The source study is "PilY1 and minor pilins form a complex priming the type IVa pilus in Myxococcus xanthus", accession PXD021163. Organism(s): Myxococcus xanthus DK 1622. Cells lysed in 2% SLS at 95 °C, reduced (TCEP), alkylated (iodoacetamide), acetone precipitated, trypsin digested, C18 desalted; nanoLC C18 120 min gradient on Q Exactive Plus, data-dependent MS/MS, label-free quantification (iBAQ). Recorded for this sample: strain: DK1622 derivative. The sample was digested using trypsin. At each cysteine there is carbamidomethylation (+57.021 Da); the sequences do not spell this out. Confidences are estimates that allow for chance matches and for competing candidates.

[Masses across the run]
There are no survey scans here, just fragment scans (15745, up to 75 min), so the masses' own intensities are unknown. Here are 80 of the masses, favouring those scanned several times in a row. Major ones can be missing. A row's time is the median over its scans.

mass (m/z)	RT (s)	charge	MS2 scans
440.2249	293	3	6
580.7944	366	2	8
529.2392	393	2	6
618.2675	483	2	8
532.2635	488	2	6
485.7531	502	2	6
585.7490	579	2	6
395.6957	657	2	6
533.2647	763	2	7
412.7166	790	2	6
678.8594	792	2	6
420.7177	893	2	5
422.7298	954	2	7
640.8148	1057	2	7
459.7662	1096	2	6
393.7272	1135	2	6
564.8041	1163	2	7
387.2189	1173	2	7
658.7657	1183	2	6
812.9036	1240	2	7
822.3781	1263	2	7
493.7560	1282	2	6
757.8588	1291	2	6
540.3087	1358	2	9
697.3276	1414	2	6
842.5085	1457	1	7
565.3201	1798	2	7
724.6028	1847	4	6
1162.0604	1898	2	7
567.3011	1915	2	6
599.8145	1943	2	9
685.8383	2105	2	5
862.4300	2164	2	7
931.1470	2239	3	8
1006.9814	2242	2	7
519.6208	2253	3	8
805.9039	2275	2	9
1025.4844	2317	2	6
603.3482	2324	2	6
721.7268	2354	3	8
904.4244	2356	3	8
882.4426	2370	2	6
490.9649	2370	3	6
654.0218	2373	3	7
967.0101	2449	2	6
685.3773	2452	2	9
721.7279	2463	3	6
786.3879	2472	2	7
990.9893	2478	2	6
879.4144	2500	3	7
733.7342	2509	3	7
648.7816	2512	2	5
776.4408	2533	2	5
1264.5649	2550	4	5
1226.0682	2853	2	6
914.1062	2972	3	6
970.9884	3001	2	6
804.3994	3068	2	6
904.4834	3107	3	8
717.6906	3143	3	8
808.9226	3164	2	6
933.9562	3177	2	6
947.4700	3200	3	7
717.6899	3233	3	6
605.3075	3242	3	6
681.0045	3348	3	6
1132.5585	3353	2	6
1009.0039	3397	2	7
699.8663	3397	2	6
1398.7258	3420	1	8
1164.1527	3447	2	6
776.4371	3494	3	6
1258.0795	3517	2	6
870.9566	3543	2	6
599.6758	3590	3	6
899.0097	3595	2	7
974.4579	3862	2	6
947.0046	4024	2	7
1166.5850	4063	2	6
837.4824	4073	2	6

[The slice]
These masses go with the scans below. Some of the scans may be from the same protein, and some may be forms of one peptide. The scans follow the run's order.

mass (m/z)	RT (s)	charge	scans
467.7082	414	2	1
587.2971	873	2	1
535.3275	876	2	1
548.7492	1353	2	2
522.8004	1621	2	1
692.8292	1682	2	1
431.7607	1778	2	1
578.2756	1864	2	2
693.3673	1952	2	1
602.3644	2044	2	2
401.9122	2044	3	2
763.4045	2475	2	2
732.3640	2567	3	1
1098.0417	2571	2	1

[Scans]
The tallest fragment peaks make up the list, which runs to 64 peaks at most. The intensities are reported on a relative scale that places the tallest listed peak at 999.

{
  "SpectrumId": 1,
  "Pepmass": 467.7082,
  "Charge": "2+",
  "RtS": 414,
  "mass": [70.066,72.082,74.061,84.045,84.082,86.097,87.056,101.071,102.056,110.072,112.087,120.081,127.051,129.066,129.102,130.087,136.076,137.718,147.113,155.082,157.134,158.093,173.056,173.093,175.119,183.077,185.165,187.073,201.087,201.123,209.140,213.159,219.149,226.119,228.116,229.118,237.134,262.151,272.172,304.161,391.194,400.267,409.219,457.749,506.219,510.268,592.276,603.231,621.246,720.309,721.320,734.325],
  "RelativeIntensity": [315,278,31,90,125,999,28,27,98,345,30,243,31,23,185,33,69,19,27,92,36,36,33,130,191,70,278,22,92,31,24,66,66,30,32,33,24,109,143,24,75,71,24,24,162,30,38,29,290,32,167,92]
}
Proposed peptide: EALDDESR
Match confidence: 0.99
Could also be: -
Labelled peaks: 175.119 = y1, 262.151 = y2, 391.194 = y3, 506.219 = y4, 621.246 = y5, 734.325 = y6, 201.087 = b2, 158.093 = y1-17, 603.231 = y5-18, 183.077 = b2-18, 102.056 = a1, 173.093 = a2, 201.123 = int LD-28, 229.118 = int LD, 84.045 = E-18 immonium, 86.097 = L/I immonium, 112.087 = R-17 immonium

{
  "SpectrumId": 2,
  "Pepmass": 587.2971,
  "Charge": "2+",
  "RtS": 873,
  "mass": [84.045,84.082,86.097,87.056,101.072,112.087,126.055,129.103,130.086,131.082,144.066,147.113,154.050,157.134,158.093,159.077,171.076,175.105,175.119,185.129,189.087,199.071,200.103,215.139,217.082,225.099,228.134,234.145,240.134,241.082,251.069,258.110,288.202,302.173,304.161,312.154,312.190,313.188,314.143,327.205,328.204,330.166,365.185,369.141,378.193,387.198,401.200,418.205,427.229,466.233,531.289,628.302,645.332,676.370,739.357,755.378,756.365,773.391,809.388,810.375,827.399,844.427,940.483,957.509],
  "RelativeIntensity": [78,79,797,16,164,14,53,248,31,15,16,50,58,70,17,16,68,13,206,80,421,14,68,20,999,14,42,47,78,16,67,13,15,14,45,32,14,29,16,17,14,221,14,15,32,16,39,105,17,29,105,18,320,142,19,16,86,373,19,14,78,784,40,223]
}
Proposed peptide: SEIAQNLNER
Match confidence: 0.99
Could also be: -
Labelled peaks: 175.119 = y1, 304.161 = y2, 418.205 = y3, 531.289 = y4, 645.332 = y5, 773.391 = y6, 387.198 = y6^2, 844.427 = y7, 957.509 = y8, 217.082 = b2, 330.166 = b3, 401.200 = b4, 158.093 = y1-17, 628.302 = y5-17, 755.378 = y6-18, 756.365 = y6-17, 378.193 = y6-18^2, 827.399 = y7-17, 940.483 = y8-17, 199.071 = b2-18, 312.154 = b3-18, 739.357 = b7-17, 189.087 = a2, 302.173 = a3, 157.134 = int IA-28, 185.129 = int IA, 200.103 = int AQ, 228.134 = int NL, 313.188 = int IAQ, 314.143 = int AQN, 427.229 = int IAQN, 84.045 = E-18 immonium, 86.097 = L/I immonium, 87.056 = N immonium, 101.072 = Q immonium, 112.087 = R-17 immonium

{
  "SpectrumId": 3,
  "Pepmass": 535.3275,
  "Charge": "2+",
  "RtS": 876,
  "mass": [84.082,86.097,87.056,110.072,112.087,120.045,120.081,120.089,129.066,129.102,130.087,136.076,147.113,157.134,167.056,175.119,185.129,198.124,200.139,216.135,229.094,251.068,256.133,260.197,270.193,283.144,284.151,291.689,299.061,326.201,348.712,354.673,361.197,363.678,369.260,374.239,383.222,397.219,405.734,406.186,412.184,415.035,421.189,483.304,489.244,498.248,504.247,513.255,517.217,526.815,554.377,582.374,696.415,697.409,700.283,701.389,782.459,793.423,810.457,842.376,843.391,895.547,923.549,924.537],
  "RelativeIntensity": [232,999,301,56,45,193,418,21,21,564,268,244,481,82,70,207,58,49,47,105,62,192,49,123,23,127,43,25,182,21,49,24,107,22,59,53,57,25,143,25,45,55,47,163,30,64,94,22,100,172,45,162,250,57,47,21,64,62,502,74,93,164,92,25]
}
Proposed peptide: RIVNVNNIK
Match confidence: 0.99
Could also be: -
Labelled peaks: 147.113 = y1, 260.197 = y2, 374.239 = y3, 701.389 = y6, 270.193 = b2, 369.260 = b3, 483.304 = b4, 582.374 = b5, 291.689 = b5^2, 696.415 = b6, 348.712 = b6^2, 810.457 = b7, 405.734 = b7^2, 923.549 = b8, 129.102 = y1-18, 130.087 = y1-17, 793.423 = b7-17, 397.219 = b7-17^2, 554.377 = a5, 782.459 = a7, 895.547 = a8, 526.815 = prec-17^2, 229.094 = int NN, 84.082 = K-17 immonium, 86.097 = L/I immonium, 87.056 = N immonium, 112.087 = R-17 immonium

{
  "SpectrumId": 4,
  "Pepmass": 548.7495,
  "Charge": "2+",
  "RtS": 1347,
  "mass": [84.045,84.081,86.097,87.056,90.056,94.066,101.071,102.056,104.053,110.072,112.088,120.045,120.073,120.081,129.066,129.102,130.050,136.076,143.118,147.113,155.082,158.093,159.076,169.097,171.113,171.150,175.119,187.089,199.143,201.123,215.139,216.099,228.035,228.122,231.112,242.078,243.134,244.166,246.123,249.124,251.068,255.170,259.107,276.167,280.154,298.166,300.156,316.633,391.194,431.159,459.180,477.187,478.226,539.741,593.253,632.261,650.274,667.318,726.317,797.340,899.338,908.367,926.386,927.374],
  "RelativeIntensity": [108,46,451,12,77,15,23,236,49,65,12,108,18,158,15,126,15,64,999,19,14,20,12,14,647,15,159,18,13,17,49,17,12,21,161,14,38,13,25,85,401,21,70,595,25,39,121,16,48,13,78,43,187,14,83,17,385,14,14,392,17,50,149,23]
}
Proposed peptide: GLEFGDSDTR
Match confidence: 0.99
Could also be: -
Labelled peaks: 175.119 = y1, 276.167 = y2, 391.194 = y3, 478.226 = y4, 593.253 = y5, 650.274 = y6, 797.340 = y7, 926.386 = y8, 171.113 = b2, 300.156 = b3, 158.093 = y1-17, 632.261 = y6-18, 316.633 = y6-18^2, 908.367 = y8-18, 143.118 = a2, 539.741 = prec-18^2, 215.139 = int LE-28, 243.134 = int LE, 84.045 = E-18 immonium, 86.097 = L/I immonium, 102.056 = E immonium, 112.088 = R-17 immonium, 120.081 = F immonium

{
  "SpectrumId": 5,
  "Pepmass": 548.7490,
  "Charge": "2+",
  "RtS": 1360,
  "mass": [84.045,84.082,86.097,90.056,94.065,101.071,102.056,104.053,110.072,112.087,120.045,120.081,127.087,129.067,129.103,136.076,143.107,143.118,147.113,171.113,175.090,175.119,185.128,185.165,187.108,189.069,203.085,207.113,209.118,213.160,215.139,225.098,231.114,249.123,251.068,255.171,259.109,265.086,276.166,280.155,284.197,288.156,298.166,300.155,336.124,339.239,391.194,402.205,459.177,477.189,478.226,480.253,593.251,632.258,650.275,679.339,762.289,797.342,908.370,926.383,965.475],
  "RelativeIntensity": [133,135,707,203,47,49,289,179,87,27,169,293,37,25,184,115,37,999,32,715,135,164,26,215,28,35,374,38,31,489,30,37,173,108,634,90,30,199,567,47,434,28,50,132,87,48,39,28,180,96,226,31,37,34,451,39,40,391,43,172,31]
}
Same precursor as scan 4 and at about the same time. The peaks in common include scan 4's y1, y2, y3, y4, y5, y6, y7 and y8.
Proposed peptide: GLEFGDSDTR
Match confidence: 0.99
Could also be: -
Labelled peaks: 175.119 = y1, 276.166 = y2, 391.194 = y3, 478.226 = y4, 593.251 = y5, 650.275 = y6, 797.342 = y7, 926.383 = y8, 171.113 = b2, 300.155 = b3, 632.258 = y6-18, 908.370 = y8-18, 143.118 = a2, 84.045 = E-18 immonium, 86.097 = L/I immonium, 102.056 = E immonium, 112.087 = R-17 immonium, 120.081 = F immonium

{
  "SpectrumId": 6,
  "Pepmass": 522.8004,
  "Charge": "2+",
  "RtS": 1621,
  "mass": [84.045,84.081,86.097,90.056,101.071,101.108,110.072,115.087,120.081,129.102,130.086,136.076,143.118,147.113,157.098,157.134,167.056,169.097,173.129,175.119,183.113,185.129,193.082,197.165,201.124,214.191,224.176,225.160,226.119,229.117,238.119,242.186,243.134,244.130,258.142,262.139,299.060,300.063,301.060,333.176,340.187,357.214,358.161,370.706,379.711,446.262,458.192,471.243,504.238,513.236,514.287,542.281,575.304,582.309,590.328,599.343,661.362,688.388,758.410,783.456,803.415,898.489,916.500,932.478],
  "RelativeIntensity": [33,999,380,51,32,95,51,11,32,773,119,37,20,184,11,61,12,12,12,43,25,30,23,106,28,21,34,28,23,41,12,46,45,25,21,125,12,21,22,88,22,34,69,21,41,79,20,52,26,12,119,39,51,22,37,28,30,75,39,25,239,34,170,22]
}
Proposed peptide: KLDLELADK
Match confidence: 0.99
Could also be: -
Labelled peaks: 147.113 = y1, 262.139 = y2, 333.176 = y3, 446.262 = y4, 575.304 = y5, 688.388 = y6, 803.415 = y7, 916.500 = y8, 242.186 = b2, 357.214 = b3, 599.343 = b5, 783.456 = b7, 898.489 = b8, 129.102 = y1-18, 130.086 = y1-17, 244.130 = y2-18, 224.176 = b2-18, 225.160 = b2-17, 340.187 = b3-17, 582.309 = b5-17, 101.108 = a1, 214.191 = a2, 514.287 = prec-17^2, 157.134 = int LA-28, 185.129 = int LA, 201.124 = int LD-28, 229.117 = int LD, 243.134 = int LE, 358.161 = int DLE, 471.243 = int LDLE, 84.045 = E-18 immonium, 84.081 = K-17 immonium, 86.097 = L/I immonium

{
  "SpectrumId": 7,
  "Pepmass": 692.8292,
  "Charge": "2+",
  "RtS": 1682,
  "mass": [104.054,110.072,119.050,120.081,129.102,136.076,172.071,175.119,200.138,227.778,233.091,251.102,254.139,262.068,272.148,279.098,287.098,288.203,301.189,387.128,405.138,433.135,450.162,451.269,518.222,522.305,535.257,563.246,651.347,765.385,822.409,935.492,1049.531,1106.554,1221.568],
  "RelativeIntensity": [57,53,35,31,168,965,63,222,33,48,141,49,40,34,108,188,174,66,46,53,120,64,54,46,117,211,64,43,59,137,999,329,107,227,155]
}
Proposed peptide: YDGNLGNEAYLR
Match confidence: 0.99
Could also be: -
Labelled peaks: 175.119 = y1, 288.203 = y2, 451.269 = y3, 522.305 = y4, 651.347 = y5, 765.385 = y6, 822.409 = y7, 935.492 = y8, 1049.531 = y9, 1106.554 = y10, 279.098 = b2, 450.162 = b4, 563.246 = b5, 433.135 = b4-17, 251.102 = a2, 172.071 = int GN, 287.098 = int DGN, 136.076 = Y immonium

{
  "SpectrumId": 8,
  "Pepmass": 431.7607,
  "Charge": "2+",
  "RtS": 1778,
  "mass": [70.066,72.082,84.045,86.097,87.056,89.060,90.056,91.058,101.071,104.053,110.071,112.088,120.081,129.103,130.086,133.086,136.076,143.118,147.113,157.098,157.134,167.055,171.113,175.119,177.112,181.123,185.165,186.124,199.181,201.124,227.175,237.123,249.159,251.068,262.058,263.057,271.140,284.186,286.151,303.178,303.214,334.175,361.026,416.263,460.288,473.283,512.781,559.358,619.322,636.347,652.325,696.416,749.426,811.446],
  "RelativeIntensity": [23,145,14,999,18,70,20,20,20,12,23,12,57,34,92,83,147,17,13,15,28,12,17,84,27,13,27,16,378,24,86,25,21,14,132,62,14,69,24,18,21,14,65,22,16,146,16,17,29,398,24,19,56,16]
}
Proposed peptide: LLYGLQR
Match confidence: 0.99
Could also be: -
Labelled peaks: 175.119 = y1, 303.178 = y2, 416.263 = y3, 473.283 = y4, 636.347 = y5, 749.426 = y6, 227.175 = b2, 286.151 = y2-17, 619.322 = y5-17, 199.181 = a2, 334.175 = int LYG, 84.045 = Q-17 immonium, 86.097 = L/I immonium, 101.071 = Q immonium, 112.088 = R-17 immonium, 136.076 = Y immonium
Likely interfering peptide: LGVNVDHVATLR (3+), giving 171.113 = b2, 460.288 = y4, 559.358 = y5, 696.416 = y6, 811.446 = y7

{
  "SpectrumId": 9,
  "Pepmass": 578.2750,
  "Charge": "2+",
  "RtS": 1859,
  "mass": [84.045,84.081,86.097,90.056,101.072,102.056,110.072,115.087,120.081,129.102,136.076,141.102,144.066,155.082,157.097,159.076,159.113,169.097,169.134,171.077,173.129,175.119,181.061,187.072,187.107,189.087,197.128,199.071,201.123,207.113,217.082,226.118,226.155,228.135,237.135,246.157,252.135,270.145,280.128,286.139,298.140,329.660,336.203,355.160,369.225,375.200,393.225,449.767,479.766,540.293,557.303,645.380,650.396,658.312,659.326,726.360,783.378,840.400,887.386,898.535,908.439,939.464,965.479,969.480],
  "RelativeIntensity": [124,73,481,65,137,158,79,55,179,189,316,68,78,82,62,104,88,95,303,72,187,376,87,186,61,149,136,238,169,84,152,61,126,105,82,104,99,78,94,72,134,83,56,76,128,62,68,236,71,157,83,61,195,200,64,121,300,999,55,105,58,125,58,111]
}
Proposed peptide: ESVGGGEFFAR
Match confidence: 0.99
Could also be: -
Labelled peaks: 175.119 = y1, 246.157 = y2, 393.225 = y3, 540.293 = y4, 726.360 = y6, 783.378 = y7, 840.400 = y8, 939.464 = y9, 217.082 = b2, 199.071 = b2-18, 298.140 = b3-18, 355.160 = b4-18, 102.056 = a1, 189.087 = a2, 84.045 = E-18 immonium, 120.081 = F immonium

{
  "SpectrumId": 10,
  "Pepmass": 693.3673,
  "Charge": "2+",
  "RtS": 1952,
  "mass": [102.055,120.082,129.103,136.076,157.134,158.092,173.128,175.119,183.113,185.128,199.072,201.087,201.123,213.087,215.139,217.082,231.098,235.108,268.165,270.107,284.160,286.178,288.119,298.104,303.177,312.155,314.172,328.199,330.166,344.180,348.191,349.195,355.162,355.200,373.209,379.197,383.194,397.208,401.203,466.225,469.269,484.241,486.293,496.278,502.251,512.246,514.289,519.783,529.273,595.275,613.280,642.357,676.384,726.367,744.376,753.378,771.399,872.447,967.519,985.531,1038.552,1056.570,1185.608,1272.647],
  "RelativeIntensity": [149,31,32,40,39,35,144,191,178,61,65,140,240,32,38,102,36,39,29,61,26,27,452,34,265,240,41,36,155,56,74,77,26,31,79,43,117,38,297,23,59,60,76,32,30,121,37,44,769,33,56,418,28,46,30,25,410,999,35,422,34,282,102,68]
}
Proposed peptide: LSEALTELPEQR
Match confidence: 0.99
Could also be: -
Labelled peaks: 175.119 = y1, 303.177 = y2, 529.273 = y4, 642.357 = y5, 771.399 = y6, 872.447 = y7, 985.531 = y8, 1056.570 = y9, 1185.608 = y10, 1272.647 = y11, 201.123 = b2, 330.166 = b3, 401.203 = b4, 514.289 = b5, 744.376 = b7, 158.092 = y1-17, 512.246 = y4-17, 967.519 = y8-18, 1038.552 = y9-18, 519.783 = y9-18^2, 183.113 = b2-18, 312.155 = b3-18, 383.194 = b4-18, 496.278 = b5-18, 726.367 = b7-18, 173.128 = a2, 373.209 = a4, 486.293 = a5, 157.134 = int AL-28, 185.128 = int AL, 199.072 = int SE-18, 201.087 = int EA, 213.087 = int TE-18, 215.139 = int LT, 217.082 = int SE, 231.098 = int TE, 268.165 = int ALT-18, 270.107 = int SEA-18, 286.178 = int ALT, 288.119 = int SEA, 314.172 = int EAL, 344.180 = int LTE, 355.162 = int PEQ, 102.055 = E immonium

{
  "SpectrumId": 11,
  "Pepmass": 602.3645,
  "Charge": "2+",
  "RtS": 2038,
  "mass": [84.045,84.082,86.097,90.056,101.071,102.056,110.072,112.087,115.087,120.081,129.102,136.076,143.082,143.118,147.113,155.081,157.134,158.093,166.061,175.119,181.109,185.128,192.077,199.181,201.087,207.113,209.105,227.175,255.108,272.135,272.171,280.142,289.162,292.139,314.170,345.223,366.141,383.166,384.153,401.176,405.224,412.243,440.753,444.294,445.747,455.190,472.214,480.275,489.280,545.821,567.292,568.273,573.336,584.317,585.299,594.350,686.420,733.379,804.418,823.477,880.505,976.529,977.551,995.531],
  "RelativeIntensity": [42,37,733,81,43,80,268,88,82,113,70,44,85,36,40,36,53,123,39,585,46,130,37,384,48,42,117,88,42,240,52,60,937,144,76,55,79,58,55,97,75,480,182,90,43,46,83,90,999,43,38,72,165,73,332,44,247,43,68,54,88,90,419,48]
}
Proposed peptide: LIPGHLEVGIR
Match confidence: 0.99
Could also be: -
Labelled peaks: 175.119 = y1, 345.223 = y3, 444.294 = y4, 573.336 = y5, 686.420 = y6, 823.477 = y7, 412.243 = y7^2, 880.505 = y8, 440.753 = y8^2, 977.551 = y9, 489.280 = y9^2, 545.821 = y10^2, 227.175 = b2, 158.093 = y1-17, 480.275 = y9-18^2, 199.181 = a2, 155.081 = int PG, 292.139 = int PGH, 405.224 = int IPGH, 84.045 = E-18 immonium, 86.097 = L/I immonium, 102.056 = E immonium, 110.072 = H immonium, 112.087 = R-17 immonium

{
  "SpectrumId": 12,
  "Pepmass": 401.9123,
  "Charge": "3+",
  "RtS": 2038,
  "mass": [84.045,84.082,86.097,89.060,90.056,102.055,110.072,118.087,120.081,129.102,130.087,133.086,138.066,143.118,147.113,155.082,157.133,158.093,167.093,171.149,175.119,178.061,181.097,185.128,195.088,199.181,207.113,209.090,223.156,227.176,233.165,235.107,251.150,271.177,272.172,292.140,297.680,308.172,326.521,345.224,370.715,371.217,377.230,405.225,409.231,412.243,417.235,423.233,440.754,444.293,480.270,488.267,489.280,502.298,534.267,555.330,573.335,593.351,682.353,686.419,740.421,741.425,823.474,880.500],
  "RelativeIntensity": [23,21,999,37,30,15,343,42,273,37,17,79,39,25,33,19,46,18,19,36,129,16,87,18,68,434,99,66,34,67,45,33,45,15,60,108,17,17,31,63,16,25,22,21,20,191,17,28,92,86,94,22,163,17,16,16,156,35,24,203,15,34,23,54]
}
The same neutral mass as scan 11, in a different charge state and at about the same time. Shared peaks include that scan's y4, y5, y6, y7, y7^2, y8, y8^2 and y9^2.
Proposed peptide: LIPGHLEVGIR
Match confidence: 0.99
Could also be: -
Labelled peaks: 175.119 = y1, 345.224 = y3, 444.293 = y4, 573.335 = y5, 686.419 = y6, 823.474 = y7, 412.243 = y7^2, 880.500 = y8, 440.754 = y8^2, 489.280 = y9^2, 326.521 = y9^3, 227.176 = b2, 158.093 = y1-17, 271.177 = y2-17, 555.330 = y5-18, 480.270 = y9-18^2, 199.181 = a2, 155.082 = int PG, 167.093 = int GH-28, 195.088 = int GH, 223.156 = int HL-28, 251.150 = int HL, 292.140 = int PGH, 308.172 = int GHL, 405.225 = int IPGH, 534.267 = int PGHLE, 84.045 = E-18 immonium, 86.097 = L/I immonium, 102.055 = E immonium, 110.072 = H immonium

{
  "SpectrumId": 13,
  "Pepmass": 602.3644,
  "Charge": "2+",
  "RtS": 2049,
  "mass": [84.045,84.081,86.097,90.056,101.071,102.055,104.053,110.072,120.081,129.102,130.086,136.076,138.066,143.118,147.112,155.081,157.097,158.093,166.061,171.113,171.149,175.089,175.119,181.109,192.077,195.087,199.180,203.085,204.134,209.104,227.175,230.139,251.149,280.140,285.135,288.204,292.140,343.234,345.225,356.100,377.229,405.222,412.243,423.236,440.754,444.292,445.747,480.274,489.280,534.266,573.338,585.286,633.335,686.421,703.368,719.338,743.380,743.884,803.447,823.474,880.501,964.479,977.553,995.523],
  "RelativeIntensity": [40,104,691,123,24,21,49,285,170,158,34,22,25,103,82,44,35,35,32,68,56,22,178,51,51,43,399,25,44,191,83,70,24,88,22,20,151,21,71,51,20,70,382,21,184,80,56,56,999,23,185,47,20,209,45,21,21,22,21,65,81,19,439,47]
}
The same precursor as scan 11 and at about the same time. Shared peaks include that scan's y5, y6, y7, y7^2, y8, y8^2, y9 and y9^2.
Proposed peptide: LIPGHLEVGIR
Match confidence: 0.99
Could also be: -
Labelled peaks: 175.119 = y1, 288.204 = y2, 345.225 = y3, 444.292 = y4, 573.338 = y5, 686.421 = y6, 823.474 = y7, 412.243 = y7^2, 880.501 = y8, 440.754 = y8^2, 977.553 = y9, 489.280 = y9^2, 227.175 = b2, 158.093 = y1-17, 480.274 = y9-18^2, 199.180 = a2, 129.102 = int VG-28, 143.118 = int GI-28, 155.081 = int PG, 157.097 = int VG, 171.113 = int GI, 195.087 = int GH, 251.149 = int HL, 292.140 = int PGH, 405.222 = int IPGH, 534.266 = int PGHLE, 633.335 = int PGHLEV, 84.045 = E-18 immonium, 86.097 = L/I immonium, 102.055 = E immonium, 110.072 = H immonium

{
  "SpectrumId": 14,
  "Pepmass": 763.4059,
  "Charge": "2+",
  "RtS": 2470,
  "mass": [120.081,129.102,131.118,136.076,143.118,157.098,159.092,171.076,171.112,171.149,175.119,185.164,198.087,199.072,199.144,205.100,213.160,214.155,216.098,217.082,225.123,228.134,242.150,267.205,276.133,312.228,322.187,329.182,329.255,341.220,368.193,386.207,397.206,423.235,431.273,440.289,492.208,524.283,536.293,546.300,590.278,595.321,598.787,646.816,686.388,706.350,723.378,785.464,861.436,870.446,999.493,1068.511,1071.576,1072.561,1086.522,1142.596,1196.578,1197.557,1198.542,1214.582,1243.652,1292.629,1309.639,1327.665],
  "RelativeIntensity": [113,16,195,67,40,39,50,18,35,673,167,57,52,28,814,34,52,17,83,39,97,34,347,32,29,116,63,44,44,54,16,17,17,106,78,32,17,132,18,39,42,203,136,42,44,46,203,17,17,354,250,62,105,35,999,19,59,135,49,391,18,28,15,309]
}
Proposed peptide: VVLQSEFQATTFR
Match confidence: 0.99
Could also be: -
Labelled peaks: 175.119 = y1, 322.187 = y2, 423.235 = y3, 524.283 = y4, 595.321 = y5, 723.378 = y6, 870.446 = y7, 999.493 = y8, 1086.522 = y9, 1214.582 = y10, 1327.665 = y11, 199.144 = b2, 312.228 = b3, 440.289 = b4, 706.350 = y6-17, 1068.511 = y9-18, 1196.578 = y10-18, 1197.557 = y10-17, 598.787 = y10-18^2, 171.149 = a2, 185.164 = int VL-28, 198.087 = int QS-18, 199.072 = int SE-18, 213.160 = int VL, 214.155 = int LQ-28, 216.098 = int QS, 217.082 = int SE, 242.150 = int LQ, 276.133 = int FQ, 329.182 = int LQS, 341.220 = int VLQ, 492.208 = int QSEF, 120.081 = F immonium

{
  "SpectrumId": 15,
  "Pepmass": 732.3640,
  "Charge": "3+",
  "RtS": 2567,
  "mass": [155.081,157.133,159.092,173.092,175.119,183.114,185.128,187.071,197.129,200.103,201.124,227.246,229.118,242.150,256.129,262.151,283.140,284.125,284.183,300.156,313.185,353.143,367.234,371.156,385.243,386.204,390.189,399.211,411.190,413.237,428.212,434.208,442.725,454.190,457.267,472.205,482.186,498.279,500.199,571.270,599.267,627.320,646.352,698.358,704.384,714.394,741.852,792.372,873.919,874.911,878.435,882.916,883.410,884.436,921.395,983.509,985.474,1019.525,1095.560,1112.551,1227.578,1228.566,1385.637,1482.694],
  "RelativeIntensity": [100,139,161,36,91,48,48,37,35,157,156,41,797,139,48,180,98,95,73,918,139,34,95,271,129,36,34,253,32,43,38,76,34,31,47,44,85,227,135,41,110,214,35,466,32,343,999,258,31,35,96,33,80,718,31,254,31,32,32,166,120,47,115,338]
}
Proposed peptide: LDALQATPGTDEVWAEVHSR
Match confidence: 0.99
Could also be: -
Labelled peaks: 175.119 = y1, 262.151 = y2, 399.211 = y3, 498.279 = y4, 627.320 = y5, 698.358 = y6, 884.436 = y7, 442.725 = y7^2, 983.509 = y8, 1112.551 = y9, 1227.578 = y10, 1385.637 = y12, 1482.694 = y13, 741.852 = y13^2, 792.372 = y14^2, 229.118 = b2, 300.156 = b3, 413.237 = b4, 434.208 = y7-17^2, 882.916 = y16-18^2, 883.410 = y16-17^2, 201.124 = a2, 385.243 = a4, 155.081 = int PG, 157.133 = int AL-28, 173.092 = int AT, 185.128 = int AL, 187.071 = int DA, 200.103 = int QA, 242.150 = int LQ, 256.129 = int TPG, 313.185 = int ALQ, 371.156 = int PGTD, 428.212 = int DALQ, 500.199 = int PGTDE, 599.267 = int PGTDEV, 159.092 = W immonium

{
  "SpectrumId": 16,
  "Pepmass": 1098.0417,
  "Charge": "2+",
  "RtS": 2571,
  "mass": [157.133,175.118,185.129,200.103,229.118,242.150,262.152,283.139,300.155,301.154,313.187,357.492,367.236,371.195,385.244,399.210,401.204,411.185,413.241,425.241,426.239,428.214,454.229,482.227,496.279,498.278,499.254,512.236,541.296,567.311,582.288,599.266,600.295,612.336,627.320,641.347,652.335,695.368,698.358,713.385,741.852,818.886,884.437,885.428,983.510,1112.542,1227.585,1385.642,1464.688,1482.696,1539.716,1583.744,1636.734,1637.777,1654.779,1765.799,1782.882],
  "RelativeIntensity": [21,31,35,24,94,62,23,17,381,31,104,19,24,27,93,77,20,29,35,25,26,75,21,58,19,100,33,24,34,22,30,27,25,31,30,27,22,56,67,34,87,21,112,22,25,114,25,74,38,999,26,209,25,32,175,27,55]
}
Same neutral mass as scan 15, at another charge and at about the same time. The peaks in common include scan 15's y6, y7, y8, y9, y10, y12, y13 and y13^2.
Proposed peptide: LDALQATPGTDEVWAEVHSR
Match confidence: 0.99
Could also be: -
Labelled peaks: 175.118 = y1, 262.152 = y2, 399.210 = y3, 498.278 = y4, 627.320 = y5, 698.358 = y6, 884.437 = y7, 983.510 = y8, 1112.542 = y9, 1227.585 = y10, 1385.642 = y12, 1482.696 = y13, 741.852 = y13^2, 1583.744 = y14, 1654.779 = y15, 229.118 = b2, 300.155 = b3, 413.241 = b4, 541.296 = b5, 612.336 = b6, 713.385 = b7, 1464.688 = y13-18, 818.886 = y15-18^2, 1765.799 = y16-17, 695.368 = b7-18, 385.244 = a4, 157.133 = int AL-28, 185.129 = int AL, 200.103 = int QA, 242.150 = int LQ, 313.187 = int ALQ, 428.214 = int DALQ, 599.266 = int PGTDEV

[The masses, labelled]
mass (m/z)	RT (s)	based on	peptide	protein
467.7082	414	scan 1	EALDDESR	kamD
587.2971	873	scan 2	SEIAQNLNER	pilO
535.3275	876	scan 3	RIVNVNNIK	pilO
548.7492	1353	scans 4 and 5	GLEFGDSDTR	Alginate export domain-containing protein (Q1D1E8)
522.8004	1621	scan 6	KLDLELADK	pilO
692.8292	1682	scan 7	YDGNLGNEAYLR	Alginate export domain-containing protein (Q1D1E8)
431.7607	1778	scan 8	LLYGLQR	Alginate export domain-containing protein (Q1D1E8)
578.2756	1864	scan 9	ESVGGGEFFAR	pilO
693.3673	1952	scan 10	LSEALTELPEQR	pilO
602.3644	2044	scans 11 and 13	LIPGHLEVGIR	Alginate export domain-containing protein (Q1D1E8)
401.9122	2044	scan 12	LIPGHLEVGIR	Alginate export domain-containing protein (Q1D1E8)
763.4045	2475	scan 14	VVLQSEFQATTFR	pilO
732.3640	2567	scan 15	LDALQATPGTDEVWAEVHSR	Alginate export domain-containing protein (Q1D1E8)
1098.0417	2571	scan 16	LDALQATPGTDEVWAEVHSR	Alginate export domain-containing protein (Q1D1E8)

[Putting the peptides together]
- Scans 2, 3, 6, 9, 10 and 14: 6 peptides of PilO (pilO, Q306N4). These scans cover residues 52-70, 81-92, 120-130, 156-164 and 175-187 of its 205 residues.
- Scans 4, 5, 7, 8, 11, 12, 13, 15 and 16: 5 peptides of Alginate export domain-containing protein (MXAN_5375, Q1D1E8). These scans cover residues 88-107, 215-225, 336-347, 433-442 and 468-474 of its 514 residues.